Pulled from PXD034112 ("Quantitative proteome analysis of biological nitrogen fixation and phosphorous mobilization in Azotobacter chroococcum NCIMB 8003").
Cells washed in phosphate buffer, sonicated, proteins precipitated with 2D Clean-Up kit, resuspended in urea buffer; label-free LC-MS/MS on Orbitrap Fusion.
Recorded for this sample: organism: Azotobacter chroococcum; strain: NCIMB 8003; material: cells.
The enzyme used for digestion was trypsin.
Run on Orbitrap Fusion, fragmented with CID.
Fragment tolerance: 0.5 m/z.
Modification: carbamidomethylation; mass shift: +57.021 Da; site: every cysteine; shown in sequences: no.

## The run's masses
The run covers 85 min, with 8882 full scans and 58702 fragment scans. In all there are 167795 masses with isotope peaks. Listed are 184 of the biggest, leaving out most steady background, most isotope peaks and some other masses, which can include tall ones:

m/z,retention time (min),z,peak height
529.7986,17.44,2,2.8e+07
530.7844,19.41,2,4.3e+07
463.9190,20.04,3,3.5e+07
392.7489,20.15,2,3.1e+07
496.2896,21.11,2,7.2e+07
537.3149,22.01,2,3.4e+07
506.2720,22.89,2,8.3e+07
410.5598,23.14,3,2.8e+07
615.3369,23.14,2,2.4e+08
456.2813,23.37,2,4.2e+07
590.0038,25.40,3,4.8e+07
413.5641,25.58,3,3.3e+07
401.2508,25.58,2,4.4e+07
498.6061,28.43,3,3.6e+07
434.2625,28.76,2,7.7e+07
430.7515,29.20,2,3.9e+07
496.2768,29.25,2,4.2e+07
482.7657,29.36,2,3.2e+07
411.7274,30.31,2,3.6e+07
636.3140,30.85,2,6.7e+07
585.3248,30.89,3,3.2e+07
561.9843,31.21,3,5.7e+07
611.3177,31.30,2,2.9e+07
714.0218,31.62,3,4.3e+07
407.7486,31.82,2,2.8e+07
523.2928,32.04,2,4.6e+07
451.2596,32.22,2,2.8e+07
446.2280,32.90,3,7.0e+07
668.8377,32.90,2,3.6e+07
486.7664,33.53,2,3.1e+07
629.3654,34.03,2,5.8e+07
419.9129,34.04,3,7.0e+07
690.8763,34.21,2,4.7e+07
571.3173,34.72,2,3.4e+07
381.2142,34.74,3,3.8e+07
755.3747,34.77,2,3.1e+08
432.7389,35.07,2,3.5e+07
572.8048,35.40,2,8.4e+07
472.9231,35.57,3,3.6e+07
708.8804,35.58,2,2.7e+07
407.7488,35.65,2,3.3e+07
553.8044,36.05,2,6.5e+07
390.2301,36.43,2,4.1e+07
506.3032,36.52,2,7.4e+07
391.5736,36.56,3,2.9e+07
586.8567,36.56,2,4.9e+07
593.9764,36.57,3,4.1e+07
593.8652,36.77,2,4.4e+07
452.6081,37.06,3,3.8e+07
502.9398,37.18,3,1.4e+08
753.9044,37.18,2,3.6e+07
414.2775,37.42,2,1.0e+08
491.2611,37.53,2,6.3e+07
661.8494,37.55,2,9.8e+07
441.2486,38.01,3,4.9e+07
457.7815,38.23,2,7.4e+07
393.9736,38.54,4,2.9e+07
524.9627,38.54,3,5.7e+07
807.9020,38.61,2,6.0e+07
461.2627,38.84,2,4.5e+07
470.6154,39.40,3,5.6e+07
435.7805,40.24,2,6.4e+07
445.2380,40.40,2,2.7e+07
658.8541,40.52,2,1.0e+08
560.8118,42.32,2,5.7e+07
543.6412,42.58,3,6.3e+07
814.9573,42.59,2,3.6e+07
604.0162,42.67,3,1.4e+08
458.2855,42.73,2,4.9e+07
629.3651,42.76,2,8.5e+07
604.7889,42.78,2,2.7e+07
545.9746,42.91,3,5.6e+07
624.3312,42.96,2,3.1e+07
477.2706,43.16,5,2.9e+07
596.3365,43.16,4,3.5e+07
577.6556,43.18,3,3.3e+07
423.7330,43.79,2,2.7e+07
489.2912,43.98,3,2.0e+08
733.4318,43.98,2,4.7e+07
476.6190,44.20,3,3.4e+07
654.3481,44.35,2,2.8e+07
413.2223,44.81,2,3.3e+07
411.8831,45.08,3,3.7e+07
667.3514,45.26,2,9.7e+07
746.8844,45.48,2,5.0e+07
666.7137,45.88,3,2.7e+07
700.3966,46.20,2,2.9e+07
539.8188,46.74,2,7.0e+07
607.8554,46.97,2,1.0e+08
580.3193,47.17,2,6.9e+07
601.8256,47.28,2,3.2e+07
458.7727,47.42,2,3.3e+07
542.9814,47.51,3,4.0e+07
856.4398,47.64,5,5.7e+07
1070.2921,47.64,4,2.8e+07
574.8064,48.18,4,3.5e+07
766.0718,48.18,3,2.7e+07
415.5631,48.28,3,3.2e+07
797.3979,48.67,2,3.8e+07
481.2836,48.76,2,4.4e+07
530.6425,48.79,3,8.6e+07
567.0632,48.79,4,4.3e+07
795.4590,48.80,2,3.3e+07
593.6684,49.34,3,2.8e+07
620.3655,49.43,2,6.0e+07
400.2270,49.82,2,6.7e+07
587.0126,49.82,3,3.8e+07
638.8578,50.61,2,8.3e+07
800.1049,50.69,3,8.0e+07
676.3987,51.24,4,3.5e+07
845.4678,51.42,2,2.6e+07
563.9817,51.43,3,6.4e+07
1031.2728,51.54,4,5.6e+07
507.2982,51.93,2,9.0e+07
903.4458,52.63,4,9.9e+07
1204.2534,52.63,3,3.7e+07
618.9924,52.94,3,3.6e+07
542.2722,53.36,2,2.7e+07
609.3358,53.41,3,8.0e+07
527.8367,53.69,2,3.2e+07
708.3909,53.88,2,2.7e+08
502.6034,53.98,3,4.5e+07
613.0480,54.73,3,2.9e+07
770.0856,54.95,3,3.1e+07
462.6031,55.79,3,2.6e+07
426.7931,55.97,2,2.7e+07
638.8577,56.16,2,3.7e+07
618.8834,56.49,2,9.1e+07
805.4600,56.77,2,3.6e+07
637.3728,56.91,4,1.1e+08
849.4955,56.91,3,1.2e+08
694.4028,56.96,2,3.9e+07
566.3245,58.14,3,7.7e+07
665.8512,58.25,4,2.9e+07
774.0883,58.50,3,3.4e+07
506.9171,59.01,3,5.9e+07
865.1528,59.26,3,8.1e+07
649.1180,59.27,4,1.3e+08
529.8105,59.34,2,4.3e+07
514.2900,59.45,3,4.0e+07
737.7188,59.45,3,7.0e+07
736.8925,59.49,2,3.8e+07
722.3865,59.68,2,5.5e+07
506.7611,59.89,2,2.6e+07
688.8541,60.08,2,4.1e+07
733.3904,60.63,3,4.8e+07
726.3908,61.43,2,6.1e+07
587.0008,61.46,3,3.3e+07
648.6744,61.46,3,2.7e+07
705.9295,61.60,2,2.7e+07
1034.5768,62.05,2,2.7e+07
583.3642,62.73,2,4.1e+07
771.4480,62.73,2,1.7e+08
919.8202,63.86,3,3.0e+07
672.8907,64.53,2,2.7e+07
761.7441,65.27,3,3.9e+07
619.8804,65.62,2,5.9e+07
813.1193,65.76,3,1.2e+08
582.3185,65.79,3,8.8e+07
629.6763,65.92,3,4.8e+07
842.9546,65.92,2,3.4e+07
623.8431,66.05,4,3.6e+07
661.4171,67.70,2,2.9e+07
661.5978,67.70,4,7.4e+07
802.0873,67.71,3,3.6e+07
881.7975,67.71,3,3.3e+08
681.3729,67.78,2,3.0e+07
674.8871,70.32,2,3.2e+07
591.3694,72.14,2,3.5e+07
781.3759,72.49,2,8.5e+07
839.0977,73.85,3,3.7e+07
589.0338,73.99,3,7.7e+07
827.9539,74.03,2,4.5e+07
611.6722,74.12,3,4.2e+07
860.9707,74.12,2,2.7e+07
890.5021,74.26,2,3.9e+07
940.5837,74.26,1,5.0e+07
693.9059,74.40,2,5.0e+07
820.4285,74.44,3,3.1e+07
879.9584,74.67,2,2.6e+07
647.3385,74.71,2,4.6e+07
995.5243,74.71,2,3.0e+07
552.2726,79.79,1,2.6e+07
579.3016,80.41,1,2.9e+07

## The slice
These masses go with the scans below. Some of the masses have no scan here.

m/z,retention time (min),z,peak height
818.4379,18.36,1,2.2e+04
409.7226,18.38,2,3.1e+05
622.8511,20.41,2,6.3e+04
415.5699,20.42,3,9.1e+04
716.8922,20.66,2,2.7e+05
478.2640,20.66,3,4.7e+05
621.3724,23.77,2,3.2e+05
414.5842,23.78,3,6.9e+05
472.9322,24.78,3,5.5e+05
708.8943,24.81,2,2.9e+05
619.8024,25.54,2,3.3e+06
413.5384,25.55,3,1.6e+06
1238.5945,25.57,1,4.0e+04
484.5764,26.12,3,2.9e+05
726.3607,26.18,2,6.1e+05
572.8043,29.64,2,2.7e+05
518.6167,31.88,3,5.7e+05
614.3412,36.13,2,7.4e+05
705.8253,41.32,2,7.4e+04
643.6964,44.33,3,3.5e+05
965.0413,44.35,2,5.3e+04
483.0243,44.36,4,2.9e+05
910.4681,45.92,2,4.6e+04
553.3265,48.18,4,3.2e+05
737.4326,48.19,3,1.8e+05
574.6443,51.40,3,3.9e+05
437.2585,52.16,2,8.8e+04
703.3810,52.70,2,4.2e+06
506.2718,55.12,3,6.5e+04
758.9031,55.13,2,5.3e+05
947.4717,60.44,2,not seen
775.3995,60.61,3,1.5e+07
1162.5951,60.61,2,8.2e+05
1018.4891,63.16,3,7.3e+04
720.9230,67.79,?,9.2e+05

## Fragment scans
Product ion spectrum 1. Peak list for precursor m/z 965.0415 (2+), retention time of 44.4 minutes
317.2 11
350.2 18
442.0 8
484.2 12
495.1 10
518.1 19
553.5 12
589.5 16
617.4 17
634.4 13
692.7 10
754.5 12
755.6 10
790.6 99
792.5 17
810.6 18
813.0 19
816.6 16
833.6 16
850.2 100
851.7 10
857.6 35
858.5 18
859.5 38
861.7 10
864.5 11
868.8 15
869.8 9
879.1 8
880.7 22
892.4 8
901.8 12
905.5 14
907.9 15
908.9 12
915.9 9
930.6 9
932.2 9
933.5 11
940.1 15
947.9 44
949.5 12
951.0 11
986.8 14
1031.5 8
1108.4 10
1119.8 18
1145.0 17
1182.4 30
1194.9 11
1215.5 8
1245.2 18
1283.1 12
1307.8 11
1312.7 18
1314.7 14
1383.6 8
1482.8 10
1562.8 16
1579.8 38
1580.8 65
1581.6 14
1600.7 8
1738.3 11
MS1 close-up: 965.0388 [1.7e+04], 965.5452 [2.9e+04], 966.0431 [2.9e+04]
Top candidate: VLHPVAGNSMLGHVVATAR
Certainty: 0.90
Fragment assignments:
350.2  b3
589.5  a6
617.4  b6
790.6  y16^2
810.6  y8
850.2  y17-H2O^2
905.5  y9-H2O
1312.7  y13
1383.6  y14
1482.8  y15
1562.8  y16-NH3
1579.8  y16

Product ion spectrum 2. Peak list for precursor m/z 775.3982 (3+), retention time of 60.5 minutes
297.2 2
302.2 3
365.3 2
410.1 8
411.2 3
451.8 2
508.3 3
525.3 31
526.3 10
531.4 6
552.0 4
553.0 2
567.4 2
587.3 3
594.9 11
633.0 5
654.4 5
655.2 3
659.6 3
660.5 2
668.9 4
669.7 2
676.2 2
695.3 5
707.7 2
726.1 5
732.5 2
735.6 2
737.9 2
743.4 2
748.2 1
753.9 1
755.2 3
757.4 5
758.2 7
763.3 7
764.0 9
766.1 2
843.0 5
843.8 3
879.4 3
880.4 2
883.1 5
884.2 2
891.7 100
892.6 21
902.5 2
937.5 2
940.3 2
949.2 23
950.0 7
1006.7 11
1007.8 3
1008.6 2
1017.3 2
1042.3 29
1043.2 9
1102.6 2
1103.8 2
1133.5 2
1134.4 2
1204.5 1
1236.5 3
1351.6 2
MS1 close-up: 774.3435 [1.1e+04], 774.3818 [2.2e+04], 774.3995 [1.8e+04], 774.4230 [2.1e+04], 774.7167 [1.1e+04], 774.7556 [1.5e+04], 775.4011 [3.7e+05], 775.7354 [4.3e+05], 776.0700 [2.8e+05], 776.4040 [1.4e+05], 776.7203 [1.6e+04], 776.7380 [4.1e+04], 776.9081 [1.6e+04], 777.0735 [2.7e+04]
Top candidate: QLADDPFSNYASLNEKGSIVR
Certainty: 0.99
Fragment assignments:
410.1  b4-H2O
508.3  y9^2
525.3  b5-H2O
531.4  y5
552.0  y10^2
587.3  y11^2
594.9  y16^3
659.6  y6
668.9  y12^2
726.1  y13^2
843.0  y15^2
891.7  y16^2
902.5  y8
949.2  y17^2
1006.7  y18^2
1042.3  y19^2
1102.6  y10

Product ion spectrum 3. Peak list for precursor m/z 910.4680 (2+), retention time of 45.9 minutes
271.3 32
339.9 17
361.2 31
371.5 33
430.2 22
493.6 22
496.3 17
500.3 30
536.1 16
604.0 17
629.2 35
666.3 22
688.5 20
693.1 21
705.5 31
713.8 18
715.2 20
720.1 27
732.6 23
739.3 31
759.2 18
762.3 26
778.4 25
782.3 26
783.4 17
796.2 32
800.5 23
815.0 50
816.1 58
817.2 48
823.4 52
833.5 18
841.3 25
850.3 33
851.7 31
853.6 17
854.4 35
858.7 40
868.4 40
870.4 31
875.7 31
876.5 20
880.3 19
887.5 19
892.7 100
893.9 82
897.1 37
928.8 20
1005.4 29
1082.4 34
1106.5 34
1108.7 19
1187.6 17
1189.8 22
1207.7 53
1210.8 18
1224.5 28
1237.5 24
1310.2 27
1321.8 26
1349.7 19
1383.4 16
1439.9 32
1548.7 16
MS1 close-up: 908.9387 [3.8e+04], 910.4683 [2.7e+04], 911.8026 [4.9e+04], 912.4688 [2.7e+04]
Top candidate: GLDITLTTTAKNDDEGR
Certainty: 0.99
Fragment assignments:
361.2  y3
500.3  b5
705.5  y6
823.4  b16^2
833.5  y7
887.5  y8-NH3
1005.4  y9
1106.5  y10
1207.7  y11

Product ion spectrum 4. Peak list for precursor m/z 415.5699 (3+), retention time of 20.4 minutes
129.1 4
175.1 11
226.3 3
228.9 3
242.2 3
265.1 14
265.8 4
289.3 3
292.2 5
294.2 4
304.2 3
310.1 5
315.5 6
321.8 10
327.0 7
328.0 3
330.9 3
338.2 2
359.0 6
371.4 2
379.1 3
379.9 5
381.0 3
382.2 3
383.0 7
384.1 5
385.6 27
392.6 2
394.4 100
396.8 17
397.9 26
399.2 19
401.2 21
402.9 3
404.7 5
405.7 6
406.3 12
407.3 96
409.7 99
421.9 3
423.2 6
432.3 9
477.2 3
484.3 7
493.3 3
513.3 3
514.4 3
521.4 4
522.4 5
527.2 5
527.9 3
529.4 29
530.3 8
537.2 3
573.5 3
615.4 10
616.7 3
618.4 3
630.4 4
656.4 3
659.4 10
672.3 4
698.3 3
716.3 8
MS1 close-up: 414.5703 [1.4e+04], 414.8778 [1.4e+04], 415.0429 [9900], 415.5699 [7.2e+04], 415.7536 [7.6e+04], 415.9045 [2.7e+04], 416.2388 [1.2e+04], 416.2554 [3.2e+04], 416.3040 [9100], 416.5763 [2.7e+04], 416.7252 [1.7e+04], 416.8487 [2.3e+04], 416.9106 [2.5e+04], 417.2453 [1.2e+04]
Top candidate: VREVMTPKER
Certainty: 0.99
Fragment assignments:
175.1  y1
304.2  y2
407.3  b7^2
409.7  precursor-H2O^3
432.3  y3
484.3  b4
529.4  y4
530.3  y4 isotope
615.4  b5
630.4  y5
716.3  b6

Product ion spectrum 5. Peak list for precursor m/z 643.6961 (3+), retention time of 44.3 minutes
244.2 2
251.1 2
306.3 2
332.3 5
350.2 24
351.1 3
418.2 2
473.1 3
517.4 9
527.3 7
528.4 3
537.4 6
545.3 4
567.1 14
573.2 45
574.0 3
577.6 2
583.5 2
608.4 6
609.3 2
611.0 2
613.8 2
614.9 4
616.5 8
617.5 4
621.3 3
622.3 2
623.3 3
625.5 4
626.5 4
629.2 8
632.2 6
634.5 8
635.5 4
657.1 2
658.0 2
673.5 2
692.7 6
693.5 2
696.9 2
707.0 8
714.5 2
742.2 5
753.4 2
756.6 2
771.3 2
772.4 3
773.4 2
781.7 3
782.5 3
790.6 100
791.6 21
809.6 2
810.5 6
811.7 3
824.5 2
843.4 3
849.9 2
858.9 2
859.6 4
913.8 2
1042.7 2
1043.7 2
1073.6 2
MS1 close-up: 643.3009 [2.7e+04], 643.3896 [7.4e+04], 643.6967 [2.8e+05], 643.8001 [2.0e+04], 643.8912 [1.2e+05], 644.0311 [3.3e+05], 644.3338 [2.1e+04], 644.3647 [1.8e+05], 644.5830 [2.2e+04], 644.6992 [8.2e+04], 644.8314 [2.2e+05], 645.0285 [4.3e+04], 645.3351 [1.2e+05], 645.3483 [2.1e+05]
Same neutral mass as scan 1, at another charge and at about the same time. Shared peaks include scan 1's b3, y8 and y16^2.
Top candidate: VLHPVAGNSMLGHVVATAR
Certainty: 0.99
Fragment assignments:
332.3  b3-H2O
350.2  b3
351.1  b3 isotope
517.4  y5
567.1  y17-H2O^3
573.2  y17^3
616.5  y6
692.7  y14^2
707.0  b14^2
742.2  y15^2
753.4  y7
756.6  b15^2
790.6  y16^2
810.5  y8

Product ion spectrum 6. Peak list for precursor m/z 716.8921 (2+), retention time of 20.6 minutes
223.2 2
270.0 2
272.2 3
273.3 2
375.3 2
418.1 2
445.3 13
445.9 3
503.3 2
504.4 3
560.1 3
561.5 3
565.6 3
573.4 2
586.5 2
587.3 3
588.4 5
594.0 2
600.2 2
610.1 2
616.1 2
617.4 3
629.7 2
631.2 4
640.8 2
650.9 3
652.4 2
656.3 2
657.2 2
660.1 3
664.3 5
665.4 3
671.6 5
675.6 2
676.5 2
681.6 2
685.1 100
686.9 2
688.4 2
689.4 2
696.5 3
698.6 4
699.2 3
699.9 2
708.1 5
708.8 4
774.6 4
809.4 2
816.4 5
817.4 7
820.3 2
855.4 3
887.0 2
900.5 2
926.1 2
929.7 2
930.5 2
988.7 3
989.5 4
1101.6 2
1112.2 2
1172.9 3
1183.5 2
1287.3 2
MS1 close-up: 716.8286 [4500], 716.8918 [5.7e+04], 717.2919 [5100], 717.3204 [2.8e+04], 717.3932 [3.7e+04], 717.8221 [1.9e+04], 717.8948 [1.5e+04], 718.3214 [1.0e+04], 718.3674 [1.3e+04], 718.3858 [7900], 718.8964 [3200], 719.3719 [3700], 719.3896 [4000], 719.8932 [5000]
Top candidate: M[Oxidation]INEIKKDAQAR
Certainty: 0.99
Fragment assignments:
445.3  y4
504.4  b4
617.4  b5
708.1  precursor-H2O^2
816.4  y7
855.4  b7-H2O
929.7  y8
988.7  b8
1172.9  y10

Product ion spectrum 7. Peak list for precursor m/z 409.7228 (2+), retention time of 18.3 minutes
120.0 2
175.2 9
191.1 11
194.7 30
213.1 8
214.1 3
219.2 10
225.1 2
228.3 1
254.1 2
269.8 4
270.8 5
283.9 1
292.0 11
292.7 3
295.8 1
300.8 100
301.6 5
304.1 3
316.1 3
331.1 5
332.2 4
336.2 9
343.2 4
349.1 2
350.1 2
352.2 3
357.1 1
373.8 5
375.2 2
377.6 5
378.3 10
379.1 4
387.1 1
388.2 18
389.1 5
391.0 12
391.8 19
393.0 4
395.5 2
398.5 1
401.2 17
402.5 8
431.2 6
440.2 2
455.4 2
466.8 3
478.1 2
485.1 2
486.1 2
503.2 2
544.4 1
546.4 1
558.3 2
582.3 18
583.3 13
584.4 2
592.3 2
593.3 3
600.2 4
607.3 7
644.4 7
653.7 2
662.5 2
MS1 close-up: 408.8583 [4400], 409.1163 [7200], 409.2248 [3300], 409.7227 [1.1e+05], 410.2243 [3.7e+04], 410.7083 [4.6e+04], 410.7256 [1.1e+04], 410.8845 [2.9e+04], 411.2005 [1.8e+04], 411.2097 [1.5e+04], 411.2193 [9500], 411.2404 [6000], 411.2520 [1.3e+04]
Top candidate: FAPDGRR
Certainty: 0.95
Fragment assignments:
175.2  y1
191.1  a2
219.2  b2
300.8  y5^2
316.1  b3
336.2  y6^2
388.2  y3
389.1  y3 isotope
431.2  b4
582.3  y5-H2O
600.2  y5
644.4  b6

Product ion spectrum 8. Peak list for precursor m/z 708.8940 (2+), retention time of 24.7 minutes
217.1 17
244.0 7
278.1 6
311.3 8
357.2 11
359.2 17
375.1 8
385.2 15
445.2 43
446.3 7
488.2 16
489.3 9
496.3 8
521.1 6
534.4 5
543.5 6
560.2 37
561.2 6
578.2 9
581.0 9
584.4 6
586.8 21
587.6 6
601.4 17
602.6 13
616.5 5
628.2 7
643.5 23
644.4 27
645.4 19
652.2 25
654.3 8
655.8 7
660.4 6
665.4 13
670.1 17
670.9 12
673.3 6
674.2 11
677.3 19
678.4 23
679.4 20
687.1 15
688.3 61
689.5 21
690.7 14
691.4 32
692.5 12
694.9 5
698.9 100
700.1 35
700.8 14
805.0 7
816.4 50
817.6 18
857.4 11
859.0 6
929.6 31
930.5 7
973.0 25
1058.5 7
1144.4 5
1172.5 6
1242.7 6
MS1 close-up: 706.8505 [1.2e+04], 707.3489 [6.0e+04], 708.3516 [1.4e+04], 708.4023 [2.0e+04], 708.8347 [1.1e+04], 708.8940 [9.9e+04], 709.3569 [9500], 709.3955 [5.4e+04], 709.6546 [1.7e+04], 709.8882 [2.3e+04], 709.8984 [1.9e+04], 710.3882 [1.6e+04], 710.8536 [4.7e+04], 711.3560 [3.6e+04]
Compared with scan 6, the neutral mass is about 16.00 Da lighter. Shared peaks include that scan's y4, y7, y8 and y10. Shifted by that mass: scan 6's b4 to 488.2, b5 to 601.4.
Top candidate: MINEIKKDAQAR
Certainty: 0.99
Fragment assignments:
217.1  a2
357.2  y3-NH3
359.2  b3
445.2  y4
446.3  y4 isotope
488.2  b4
560.2  y5
561.2  y5 isotope
584.4  b5-NH3
586.8  y10^2 or b10^2
601.4  b5
643.5  y11^2
688.3  y6
689.5  y6 isotope
816.4  y7
817.6  y7 isotope
857.4  b7
929.6  y8
930.5  y8 isotope
1058.5  y9
1172.5  y10
1242.7  b11

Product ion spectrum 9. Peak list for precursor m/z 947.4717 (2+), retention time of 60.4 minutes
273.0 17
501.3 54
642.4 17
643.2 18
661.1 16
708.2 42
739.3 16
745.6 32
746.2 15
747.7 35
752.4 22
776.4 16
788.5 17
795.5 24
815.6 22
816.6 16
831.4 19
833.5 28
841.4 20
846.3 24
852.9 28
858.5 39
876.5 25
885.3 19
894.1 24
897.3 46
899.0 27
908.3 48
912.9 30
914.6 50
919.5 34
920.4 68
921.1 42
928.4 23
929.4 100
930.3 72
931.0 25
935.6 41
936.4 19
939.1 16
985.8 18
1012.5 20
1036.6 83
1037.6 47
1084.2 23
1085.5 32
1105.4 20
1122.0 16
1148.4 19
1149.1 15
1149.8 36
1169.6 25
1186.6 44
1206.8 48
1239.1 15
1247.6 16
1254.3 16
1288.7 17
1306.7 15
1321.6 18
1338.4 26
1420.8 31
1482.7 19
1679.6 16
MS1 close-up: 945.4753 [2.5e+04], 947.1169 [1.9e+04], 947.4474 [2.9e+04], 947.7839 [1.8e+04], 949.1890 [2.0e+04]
Top candidate: QTDELTGLTNIEVM[Oxidation]DAK
Certainty: 0.90
Fragment assignments:
708.2  y6
745.6  b7
841.4  b8-NH3
858.5  b8
935.6  y8
1036.6  y9
1037.6  y9 isotope
1149.8  y10
1169.6  b11-NH3
1186.6  b11
1206.8  y11
1420.8  y13

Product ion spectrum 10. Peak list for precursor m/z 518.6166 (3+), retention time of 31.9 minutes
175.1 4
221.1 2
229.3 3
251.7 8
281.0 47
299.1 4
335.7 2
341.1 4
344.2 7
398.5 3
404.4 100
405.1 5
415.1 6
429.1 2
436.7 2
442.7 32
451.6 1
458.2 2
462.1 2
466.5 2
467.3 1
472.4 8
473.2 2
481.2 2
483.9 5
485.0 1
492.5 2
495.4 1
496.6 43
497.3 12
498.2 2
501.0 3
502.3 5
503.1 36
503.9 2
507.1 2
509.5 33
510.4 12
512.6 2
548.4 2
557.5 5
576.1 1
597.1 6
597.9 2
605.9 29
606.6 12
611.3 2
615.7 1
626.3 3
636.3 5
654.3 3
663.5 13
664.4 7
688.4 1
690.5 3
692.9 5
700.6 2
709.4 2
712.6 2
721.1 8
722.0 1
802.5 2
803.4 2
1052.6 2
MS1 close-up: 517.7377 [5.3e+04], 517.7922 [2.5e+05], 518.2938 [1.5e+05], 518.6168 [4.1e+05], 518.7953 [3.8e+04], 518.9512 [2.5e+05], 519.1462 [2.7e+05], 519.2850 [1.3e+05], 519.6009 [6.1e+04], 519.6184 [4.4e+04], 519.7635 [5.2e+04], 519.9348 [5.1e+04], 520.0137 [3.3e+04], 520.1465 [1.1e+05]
Top candidate: LDDPGIGLRDNGRR
Certainty: 0.70
Alternative assignments: LDDPGLGLRDNGRR 0.25
Mass alone cannot separate the I and L versions.
Fragment assignments for the leading candidate:
175.1  y1
229.3  b2
251.7  y4^2
344.2  b3
404.4  y11^3
442.7  y12^3
472.4  y8^2
502.3  y4
557.5  y10^2
605.9  y11^2
663.5  y12^2
690.5  b13^2
721.1  y13^2

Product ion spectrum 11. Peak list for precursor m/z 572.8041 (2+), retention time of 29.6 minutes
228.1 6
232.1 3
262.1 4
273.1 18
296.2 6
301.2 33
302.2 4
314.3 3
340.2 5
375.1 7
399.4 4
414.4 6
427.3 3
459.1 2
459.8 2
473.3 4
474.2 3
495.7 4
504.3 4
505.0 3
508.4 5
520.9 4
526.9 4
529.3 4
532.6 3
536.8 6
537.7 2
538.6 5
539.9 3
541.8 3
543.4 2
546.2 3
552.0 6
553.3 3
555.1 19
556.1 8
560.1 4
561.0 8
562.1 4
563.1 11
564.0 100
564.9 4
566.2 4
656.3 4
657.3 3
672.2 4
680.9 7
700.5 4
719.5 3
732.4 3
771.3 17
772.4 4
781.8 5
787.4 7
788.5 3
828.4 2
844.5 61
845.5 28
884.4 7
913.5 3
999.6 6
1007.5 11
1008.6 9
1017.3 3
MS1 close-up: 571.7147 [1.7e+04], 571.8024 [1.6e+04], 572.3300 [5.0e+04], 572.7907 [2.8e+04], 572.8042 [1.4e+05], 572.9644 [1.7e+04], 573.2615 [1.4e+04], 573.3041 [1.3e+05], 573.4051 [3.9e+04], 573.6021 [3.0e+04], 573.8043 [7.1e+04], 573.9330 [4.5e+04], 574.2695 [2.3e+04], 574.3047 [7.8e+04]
Top candidate: HYGSGGLLQGR
Certainty: 0.99
Fragment assignments:
232.1  y2
273.1  a2
301.2  b2
340.2  b3-H2O
427.3  b4-H2O
473.3  y4
564.0  precursor-H2O^2
672.2  b7
700.5  y7
787.4  y8
788.5  y8 isotope
844.5  y9
845.5  y9 isotope
913.5  b9
1007.5  y10

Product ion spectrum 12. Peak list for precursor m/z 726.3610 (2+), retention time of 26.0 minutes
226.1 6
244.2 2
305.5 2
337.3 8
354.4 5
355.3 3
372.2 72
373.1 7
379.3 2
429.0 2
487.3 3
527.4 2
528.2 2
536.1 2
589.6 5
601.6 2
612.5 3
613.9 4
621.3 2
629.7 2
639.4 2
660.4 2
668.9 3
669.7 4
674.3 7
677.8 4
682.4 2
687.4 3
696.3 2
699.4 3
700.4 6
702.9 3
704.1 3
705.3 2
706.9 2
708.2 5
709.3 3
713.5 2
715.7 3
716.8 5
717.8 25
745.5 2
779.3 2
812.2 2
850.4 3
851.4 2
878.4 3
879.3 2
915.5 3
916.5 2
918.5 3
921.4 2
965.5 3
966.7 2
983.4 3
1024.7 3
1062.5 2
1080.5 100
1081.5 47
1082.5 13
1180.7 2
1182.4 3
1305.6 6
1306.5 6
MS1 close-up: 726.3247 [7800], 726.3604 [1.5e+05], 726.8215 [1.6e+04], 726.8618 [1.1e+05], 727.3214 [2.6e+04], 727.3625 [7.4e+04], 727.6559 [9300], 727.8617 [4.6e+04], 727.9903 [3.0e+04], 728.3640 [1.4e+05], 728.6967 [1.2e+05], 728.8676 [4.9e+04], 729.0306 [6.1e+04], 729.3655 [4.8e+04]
Top candidate: RIPCSTYSDPQK
Certainty: 0.99
Fragment assignments:
372.2  y3
373.1  y3 isotope
487.3  y4
527.4  b4
687.4  a6
850.4  a7
878.4  b7
879.3  b7 isotope
965.5  b8
966.7  b8 isotope
1062.5  b9-H2O
1080.5  b9
1081.5  b9 isotope
1305.6  b11
1306.5  b11 isotope

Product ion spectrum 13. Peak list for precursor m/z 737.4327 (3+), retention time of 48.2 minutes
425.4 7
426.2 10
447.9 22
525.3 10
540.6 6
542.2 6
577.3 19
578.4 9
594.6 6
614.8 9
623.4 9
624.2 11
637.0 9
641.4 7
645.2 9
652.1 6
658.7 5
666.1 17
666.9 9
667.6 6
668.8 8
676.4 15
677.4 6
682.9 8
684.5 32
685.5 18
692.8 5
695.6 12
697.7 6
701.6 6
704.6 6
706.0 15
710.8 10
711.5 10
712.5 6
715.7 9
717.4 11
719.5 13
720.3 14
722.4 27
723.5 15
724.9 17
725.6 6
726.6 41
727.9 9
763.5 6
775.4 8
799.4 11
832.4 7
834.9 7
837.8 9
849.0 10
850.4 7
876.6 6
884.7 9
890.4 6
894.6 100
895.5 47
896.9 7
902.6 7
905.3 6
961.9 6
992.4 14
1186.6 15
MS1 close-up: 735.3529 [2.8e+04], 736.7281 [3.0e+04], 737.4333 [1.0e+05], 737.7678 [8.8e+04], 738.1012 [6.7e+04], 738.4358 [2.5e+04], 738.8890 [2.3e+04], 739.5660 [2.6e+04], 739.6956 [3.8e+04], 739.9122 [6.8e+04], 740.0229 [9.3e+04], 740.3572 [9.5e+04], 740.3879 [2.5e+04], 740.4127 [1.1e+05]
Top candidate: QGQEVVVKDGYIPLPAKVAAK
Certainty: 0.90
Fragment assignments:
447.9  y9^2
542.2  b5
614.8  y12^2
623.4  b6-H2O
624.2  b6-NH3
641.4  b6
684.5  y7
685.5  y7 isotope
722.4  b7-H2O
723.5  b7-H2O isotope
834.9  y16^2
850.4  b8-H2O
876.6  y9-H2O
884.7  y17^2
894.6  y9
895.5  y9 isotope

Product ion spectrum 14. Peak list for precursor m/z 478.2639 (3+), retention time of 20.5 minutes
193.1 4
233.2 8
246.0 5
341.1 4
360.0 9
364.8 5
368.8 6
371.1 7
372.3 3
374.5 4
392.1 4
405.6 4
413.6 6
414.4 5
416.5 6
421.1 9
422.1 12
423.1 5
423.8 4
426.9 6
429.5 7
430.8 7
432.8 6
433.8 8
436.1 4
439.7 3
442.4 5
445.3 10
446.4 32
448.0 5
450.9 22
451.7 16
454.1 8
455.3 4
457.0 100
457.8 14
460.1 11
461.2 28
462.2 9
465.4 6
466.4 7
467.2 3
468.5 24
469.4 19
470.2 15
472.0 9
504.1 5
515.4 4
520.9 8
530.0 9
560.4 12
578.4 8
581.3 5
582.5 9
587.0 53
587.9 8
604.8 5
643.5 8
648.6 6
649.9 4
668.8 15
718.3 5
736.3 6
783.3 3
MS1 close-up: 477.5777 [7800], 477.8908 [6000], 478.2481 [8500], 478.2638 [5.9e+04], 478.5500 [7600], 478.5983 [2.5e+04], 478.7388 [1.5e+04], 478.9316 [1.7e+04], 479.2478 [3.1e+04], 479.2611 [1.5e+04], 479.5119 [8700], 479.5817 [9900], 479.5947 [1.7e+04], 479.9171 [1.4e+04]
Against scan 8, the neutral mass is about 16.00 Da heavier. Shared peaks include scan 8's y4, y5 and y11^2. Moved by the same mass: scan 8's b4 to 504.1.
Top candidate: M[Oxidation]INEIKKDAQAR
Certainty: 0.98
Fragment assignments:
233.2  a2
246.0  y2
445.3  y4
465.4  y8^2
504.1  b4
530.0  y9^2
560.4  y5
587.0  y10^2
643.5  y11^2

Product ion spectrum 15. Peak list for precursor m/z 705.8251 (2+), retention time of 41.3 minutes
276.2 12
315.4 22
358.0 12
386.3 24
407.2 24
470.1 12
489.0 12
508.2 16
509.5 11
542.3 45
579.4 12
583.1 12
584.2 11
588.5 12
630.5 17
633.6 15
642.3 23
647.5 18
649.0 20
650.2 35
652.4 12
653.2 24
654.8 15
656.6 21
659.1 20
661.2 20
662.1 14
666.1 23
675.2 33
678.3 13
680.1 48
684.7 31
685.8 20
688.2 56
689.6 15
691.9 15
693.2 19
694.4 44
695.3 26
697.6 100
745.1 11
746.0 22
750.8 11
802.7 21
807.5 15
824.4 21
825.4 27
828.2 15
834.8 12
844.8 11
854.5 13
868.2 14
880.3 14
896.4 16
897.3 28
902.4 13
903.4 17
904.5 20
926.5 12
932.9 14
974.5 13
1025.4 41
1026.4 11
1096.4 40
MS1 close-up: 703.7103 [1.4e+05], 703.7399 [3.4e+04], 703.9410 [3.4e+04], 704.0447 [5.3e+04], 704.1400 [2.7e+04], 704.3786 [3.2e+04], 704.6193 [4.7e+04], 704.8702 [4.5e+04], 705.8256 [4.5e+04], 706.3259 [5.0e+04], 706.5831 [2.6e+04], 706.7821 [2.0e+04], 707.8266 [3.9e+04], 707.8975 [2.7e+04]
Top candidate: AGSVAEADMATMEK
Certainty: 0.99
Fragment assignments:
276.2  y2
386.3  b5
407.2  y3
508.2  y4
579.4  y5
697.6  precursor-NH3^2
825.4  y7
896.4  y8
903.4  b10
1025.4  y9
1026.4  y9 isotope
1096.4  y10

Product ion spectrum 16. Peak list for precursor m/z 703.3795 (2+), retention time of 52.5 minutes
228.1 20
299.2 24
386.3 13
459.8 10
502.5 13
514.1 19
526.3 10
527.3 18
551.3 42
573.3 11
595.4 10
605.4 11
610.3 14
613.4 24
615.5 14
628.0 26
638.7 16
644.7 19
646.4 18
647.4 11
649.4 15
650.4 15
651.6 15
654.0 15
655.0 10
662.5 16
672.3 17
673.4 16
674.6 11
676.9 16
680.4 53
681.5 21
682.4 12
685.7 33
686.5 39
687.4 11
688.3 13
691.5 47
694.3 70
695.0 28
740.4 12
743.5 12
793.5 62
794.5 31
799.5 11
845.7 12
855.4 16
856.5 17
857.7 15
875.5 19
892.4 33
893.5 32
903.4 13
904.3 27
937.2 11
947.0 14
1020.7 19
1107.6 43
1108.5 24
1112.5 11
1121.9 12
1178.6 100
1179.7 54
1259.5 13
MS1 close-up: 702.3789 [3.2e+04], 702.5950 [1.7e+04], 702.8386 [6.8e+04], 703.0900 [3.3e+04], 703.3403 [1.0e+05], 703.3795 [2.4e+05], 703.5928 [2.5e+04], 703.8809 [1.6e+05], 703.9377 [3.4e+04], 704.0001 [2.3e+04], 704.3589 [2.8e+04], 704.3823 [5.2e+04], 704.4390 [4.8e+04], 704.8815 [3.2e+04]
Top candidate: VQASQVLEEQFK
Certainty: 0.99
Fragment assignments:
228.1  b2
299.2  b3
386.3  b4
514.1  b5
551.3  y4
595.4  b6-H2O
613.4  b6
654.0  y11^2
680.4  y5
681.5  y5 isotope
694.3  precursor-H2O^2
793.5  y6
794.5  y6 isotope
855.4  b8
875.5  y7-NH3
892.4  y7
1020.7  y8
1107.6  y9
1108.5  y9 isotope
1112.5  b10
1178.6  y10
1179.7  y10 isotope
1259.5  b11

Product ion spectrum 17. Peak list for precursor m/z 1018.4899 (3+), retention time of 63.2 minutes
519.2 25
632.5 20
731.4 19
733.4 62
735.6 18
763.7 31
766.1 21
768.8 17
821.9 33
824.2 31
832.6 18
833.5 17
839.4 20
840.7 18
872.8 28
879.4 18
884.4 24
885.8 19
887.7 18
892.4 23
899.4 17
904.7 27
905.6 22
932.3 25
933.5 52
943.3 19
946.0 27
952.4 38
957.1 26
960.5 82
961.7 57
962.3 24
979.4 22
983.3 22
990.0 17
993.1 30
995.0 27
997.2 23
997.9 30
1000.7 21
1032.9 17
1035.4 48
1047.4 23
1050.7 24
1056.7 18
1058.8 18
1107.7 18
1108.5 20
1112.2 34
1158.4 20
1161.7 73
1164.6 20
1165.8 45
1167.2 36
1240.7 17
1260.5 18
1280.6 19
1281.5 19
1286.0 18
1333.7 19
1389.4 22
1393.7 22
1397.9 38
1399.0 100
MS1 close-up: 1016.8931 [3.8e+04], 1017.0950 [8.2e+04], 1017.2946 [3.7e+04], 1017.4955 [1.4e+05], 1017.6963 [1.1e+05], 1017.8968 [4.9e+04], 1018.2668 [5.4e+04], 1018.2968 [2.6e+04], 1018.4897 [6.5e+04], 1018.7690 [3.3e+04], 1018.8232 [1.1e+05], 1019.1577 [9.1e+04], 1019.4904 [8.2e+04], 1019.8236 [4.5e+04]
Top candidate: VCPQDRLCEGACTLNDGFGAVTIGSVEK
Certainty: 0.90
Fragment assignments:
519.2  y5
632.5  y6
733.4  y7
821.9  b14-H2O^2
832.6  y8
884.4  y17^2
932.3  y26^3
960.5  y10
961.7  y10 isotope
1047.4  b18^2
1107.7  y11
1158.4  b9
1164.6  y12
1393.7  y14
1397.9  y26^2

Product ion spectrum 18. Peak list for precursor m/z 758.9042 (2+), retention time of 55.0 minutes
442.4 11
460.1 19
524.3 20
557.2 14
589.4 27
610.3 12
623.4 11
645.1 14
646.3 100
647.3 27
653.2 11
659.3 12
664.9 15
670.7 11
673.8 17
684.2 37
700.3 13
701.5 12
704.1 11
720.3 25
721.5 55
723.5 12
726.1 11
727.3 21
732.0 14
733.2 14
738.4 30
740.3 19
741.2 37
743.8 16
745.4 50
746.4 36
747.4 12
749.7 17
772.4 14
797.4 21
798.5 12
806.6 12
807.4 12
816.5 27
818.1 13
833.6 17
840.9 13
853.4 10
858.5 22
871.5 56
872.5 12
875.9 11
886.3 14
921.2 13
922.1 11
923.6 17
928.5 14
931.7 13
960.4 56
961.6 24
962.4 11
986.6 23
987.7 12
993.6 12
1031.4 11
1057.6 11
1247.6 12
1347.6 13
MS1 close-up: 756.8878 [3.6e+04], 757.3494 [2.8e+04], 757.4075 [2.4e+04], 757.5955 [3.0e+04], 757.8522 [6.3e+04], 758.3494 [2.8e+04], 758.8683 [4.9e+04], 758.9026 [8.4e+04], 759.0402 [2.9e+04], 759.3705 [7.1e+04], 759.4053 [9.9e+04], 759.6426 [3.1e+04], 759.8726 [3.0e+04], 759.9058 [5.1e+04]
Top candidate: AVASAMQLVGEEGVR
Certainty: 0.99
Fragment assignments:
589.4  y5
646.3  y6
647.3  y6 isotope
659.3  b7
723.5  y14^2
745.4  y7
772.4  b8
853.4  b9-H2O
858.5  y8
871.5  b9
872.5  b9 isotope
928.5  b10
986.6  y9
987.7  y9 isotope
1057.6  b11

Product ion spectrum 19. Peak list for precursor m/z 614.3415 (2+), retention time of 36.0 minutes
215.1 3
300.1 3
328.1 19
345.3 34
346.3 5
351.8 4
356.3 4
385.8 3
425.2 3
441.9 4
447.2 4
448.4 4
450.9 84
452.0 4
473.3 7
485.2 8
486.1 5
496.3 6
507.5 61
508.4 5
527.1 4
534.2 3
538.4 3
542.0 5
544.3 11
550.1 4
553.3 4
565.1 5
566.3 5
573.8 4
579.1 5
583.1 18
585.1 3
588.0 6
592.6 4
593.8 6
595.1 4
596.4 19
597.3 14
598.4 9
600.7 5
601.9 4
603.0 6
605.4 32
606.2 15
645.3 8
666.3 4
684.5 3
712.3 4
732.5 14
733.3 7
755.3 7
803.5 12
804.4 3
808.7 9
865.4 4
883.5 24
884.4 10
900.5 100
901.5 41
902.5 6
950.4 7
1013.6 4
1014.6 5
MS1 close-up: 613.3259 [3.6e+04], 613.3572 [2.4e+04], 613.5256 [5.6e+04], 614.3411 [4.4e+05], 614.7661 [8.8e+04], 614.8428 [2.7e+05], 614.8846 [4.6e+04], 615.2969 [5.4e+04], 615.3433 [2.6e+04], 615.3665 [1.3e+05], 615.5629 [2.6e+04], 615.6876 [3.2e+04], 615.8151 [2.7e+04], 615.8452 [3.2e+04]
Top candidate: VDLPASTAQPTK
Certainty: 0.99
Fragment assignments:
215.1  b2
300.1  a3
328.1  b3
345.3  y3
425.2  b4
450.9  y9^2
473.3  y4
496.3  b5
507.5  y10^2
544.3  y5
605.4  precursor-H2O^2
645.3  y6
666.3  b7-H2O
684.5  b7
732.5  y7
733.3  y7 isotope
803.5  y8
804.4  y8 isotope
883.5  b9
884.4  b9 isotope
900.5  y9
901.5  y9 isotope
1013.6  y10

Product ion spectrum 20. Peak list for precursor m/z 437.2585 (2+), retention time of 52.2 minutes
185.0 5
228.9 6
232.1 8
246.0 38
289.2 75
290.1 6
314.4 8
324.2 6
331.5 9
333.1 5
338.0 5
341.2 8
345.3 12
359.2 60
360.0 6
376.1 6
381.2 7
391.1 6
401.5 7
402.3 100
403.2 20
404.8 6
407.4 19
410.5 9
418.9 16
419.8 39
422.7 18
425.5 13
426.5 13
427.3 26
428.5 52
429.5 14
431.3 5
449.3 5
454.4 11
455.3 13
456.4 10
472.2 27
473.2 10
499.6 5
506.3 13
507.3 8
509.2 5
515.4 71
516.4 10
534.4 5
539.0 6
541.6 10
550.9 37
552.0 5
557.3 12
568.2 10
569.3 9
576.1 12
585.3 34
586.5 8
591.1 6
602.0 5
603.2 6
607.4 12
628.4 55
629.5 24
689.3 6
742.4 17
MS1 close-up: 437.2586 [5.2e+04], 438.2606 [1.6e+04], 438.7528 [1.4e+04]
Top candidate: MNLLLGGR
Certainty: 0.99
Fragment assignments:
232.1  y2
246.0  b2
289.2  y3
341.2  b3-H2O
359.2  b3
402.3  y4
403.2  y4 isotope
428.5  precursor-H2O^2
455.3  b4-NH3
472.2  b4
473.2  b4 isotope
515.4  y5
516.4  y5 isotope
557.3  a5
568.2  b5-NH3
585.3  b5
586.5  b5 isotope
628.4  y6
629.5  y6 isotope
742.4  y7

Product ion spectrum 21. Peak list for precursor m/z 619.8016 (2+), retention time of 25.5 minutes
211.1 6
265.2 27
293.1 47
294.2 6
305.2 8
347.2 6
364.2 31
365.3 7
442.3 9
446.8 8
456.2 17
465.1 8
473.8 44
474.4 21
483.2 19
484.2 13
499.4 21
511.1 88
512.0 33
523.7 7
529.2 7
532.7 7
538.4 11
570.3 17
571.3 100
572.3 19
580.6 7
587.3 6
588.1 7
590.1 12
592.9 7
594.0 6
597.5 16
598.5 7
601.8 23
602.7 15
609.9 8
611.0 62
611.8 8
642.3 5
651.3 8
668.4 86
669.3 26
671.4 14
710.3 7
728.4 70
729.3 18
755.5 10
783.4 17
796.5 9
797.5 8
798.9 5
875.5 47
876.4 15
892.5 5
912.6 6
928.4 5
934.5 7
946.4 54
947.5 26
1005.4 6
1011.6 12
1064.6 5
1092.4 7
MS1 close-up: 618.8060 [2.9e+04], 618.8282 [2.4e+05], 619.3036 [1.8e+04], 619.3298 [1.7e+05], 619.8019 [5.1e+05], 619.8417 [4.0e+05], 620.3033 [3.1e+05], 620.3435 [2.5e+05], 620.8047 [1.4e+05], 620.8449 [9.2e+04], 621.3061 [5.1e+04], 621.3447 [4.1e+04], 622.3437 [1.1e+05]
Top candidate: YEAFGTAGHASK
Certainty: 0.99
Fragment assignments:
265.2  a2
293.1  b2
305.2  y3
347.2  b3-NH3
364.2  b3
365.3  b3 isotope
442.3  y4
473.8  y10^2
483.2  a4
499.4  y5
511.1  b4
512.0  b4 isotope
529.2  y11-H2O^2
538.4  y11^2
570.3  y6
611.0  precursor-H2O^2
651.3  b6-H2O
669.3  b6
671.4  y7
710.3  y8-H2O
728.4  y8
729.3  y8 isotope
875.5  y9
876.4  y9 isotope
928.4  y10-H2O
934.5  b9
946.4  y10
947.5  y10 isotope
1005.4  b10
1092.4  b11

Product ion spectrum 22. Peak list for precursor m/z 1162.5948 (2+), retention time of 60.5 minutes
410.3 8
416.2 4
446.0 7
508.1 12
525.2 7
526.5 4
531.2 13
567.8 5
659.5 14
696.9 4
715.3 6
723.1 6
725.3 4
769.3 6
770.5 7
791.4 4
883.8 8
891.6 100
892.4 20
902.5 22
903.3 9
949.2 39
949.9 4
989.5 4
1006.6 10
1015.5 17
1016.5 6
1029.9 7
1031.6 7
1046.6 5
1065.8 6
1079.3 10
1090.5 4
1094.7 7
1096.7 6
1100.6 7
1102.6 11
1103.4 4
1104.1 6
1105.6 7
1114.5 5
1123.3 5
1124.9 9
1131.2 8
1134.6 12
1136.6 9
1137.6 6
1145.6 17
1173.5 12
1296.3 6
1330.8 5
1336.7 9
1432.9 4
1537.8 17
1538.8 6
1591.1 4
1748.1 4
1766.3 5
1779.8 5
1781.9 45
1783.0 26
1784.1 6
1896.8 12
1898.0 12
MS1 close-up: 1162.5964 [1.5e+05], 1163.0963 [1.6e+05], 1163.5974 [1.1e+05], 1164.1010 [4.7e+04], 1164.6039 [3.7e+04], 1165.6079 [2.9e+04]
The same neutral mass as scan 2, at another charge and at about the same time. Shared peaks include that scan's y5, y6, y8, y10, y16^2, y17^2 and y18^2.
Top candidate: QLADDPFSNYASLNEKGSIVR
Certainty: 0.99
Fragment assignments:
410.3  b4-H2O
525.2  b5-H2O
531.2  y5
659.5  y6
770.5  y7-H2O
891.6  y16^2
902.5  y8
949.2  y17^2
1006.6  y18^2
1015.5  y9
1016.5  y9 isotope
1102.6  y10
1103.4  y10 isotope
1134.6  b10-NH3
1173.5  y11
1336.7  y12
1537.8  y14
1538.8  y14 isotope
1781.9  y16
1783.0  y16 isotope
1896.8  y17

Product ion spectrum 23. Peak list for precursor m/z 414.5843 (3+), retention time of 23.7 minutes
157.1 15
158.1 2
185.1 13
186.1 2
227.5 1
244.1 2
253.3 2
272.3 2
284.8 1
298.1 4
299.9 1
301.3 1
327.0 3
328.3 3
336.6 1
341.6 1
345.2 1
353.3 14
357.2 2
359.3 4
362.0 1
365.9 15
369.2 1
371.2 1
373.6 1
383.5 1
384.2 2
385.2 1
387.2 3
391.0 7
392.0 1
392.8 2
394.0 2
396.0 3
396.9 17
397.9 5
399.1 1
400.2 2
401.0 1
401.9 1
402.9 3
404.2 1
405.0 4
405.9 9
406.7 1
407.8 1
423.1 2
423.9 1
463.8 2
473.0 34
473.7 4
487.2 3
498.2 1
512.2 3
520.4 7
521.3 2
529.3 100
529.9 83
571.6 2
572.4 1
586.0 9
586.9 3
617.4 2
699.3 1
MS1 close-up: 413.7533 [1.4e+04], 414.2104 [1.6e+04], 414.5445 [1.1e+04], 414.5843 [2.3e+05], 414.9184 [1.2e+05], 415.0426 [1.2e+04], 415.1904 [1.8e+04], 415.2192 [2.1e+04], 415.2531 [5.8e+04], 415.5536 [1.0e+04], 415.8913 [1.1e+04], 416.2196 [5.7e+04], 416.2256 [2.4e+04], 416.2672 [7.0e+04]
Top candidate: ALLVDKDKSPR
Certainty: 0.99
Fragment assignments:
157.1  a2 or y1-H2O
185.1  b2
298.1  b3
353.3  y9^3
359.3  y3
365.9  y6^2
423.1  y7^2
473.0  y8^2
487.2  y4
512.2  b5
529.3  y9^2
586.0  y10^2

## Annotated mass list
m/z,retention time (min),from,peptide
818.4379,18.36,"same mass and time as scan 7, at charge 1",FAPDGRR
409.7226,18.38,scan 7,FAPDGRR
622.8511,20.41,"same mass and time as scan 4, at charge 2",VREVMTPKER
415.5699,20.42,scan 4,VREVMTPKER
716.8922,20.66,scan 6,M[Oxidation]INEIKKDAQAR
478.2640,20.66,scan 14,M[Oxidation]INEIKKDAQAR
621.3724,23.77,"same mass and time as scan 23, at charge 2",ALLVDKDKSPR
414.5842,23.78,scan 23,ALLVDKDKSPR
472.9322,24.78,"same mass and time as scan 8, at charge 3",MINEIKKDAQAR
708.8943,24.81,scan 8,MINEIKKDAQAR
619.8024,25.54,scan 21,YEAFGTAGHASK
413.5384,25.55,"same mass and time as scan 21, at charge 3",YEAFGTAGHASK
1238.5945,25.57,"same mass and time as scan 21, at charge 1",YEAFGTAGHASK
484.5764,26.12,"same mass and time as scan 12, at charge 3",RIPCSTYSDPQK
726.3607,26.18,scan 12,RIPCSTYSDPQK
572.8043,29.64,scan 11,HYGSGGLLQGR
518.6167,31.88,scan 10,LDDPGIGLRDNGRR (I or L uncertain)
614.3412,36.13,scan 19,VDLPASTAQPTK
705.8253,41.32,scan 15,AGSVAEADMATMEK
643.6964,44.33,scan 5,VLHPVAGNSMLGHVVATAR
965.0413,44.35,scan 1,VLHPVAGNSMLGHVVATAR
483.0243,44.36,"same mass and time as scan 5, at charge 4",VLHPVAGNSMLGHVVATAR
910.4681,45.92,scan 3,GLDITLTTTAKNDDEGR
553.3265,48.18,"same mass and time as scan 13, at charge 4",QGQEVVVKDGYIPLPAKVAAK
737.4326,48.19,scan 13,QGQEVVVKDGYIPLPAKVAAK
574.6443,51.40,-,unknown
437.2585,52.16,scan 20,MNLLLGGR
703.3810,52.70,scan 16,VQASQVLEEQFK
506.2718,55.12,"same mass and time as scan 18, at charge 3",AVASAMQLVGEEGVR
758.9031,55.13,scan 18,AVASAMQLVGEEGVR
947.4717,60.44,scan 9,QTDELTGLTNIEVM[Oxidation]DAK
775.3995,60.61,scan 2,QLADDPFSNYASLNEKGSIVR
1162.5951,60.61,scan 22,QLADDPFSNYASLNEKGSIVR
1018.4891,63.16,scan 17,VCPQDRLCEGACTLNDGFGAVTIGSVEK
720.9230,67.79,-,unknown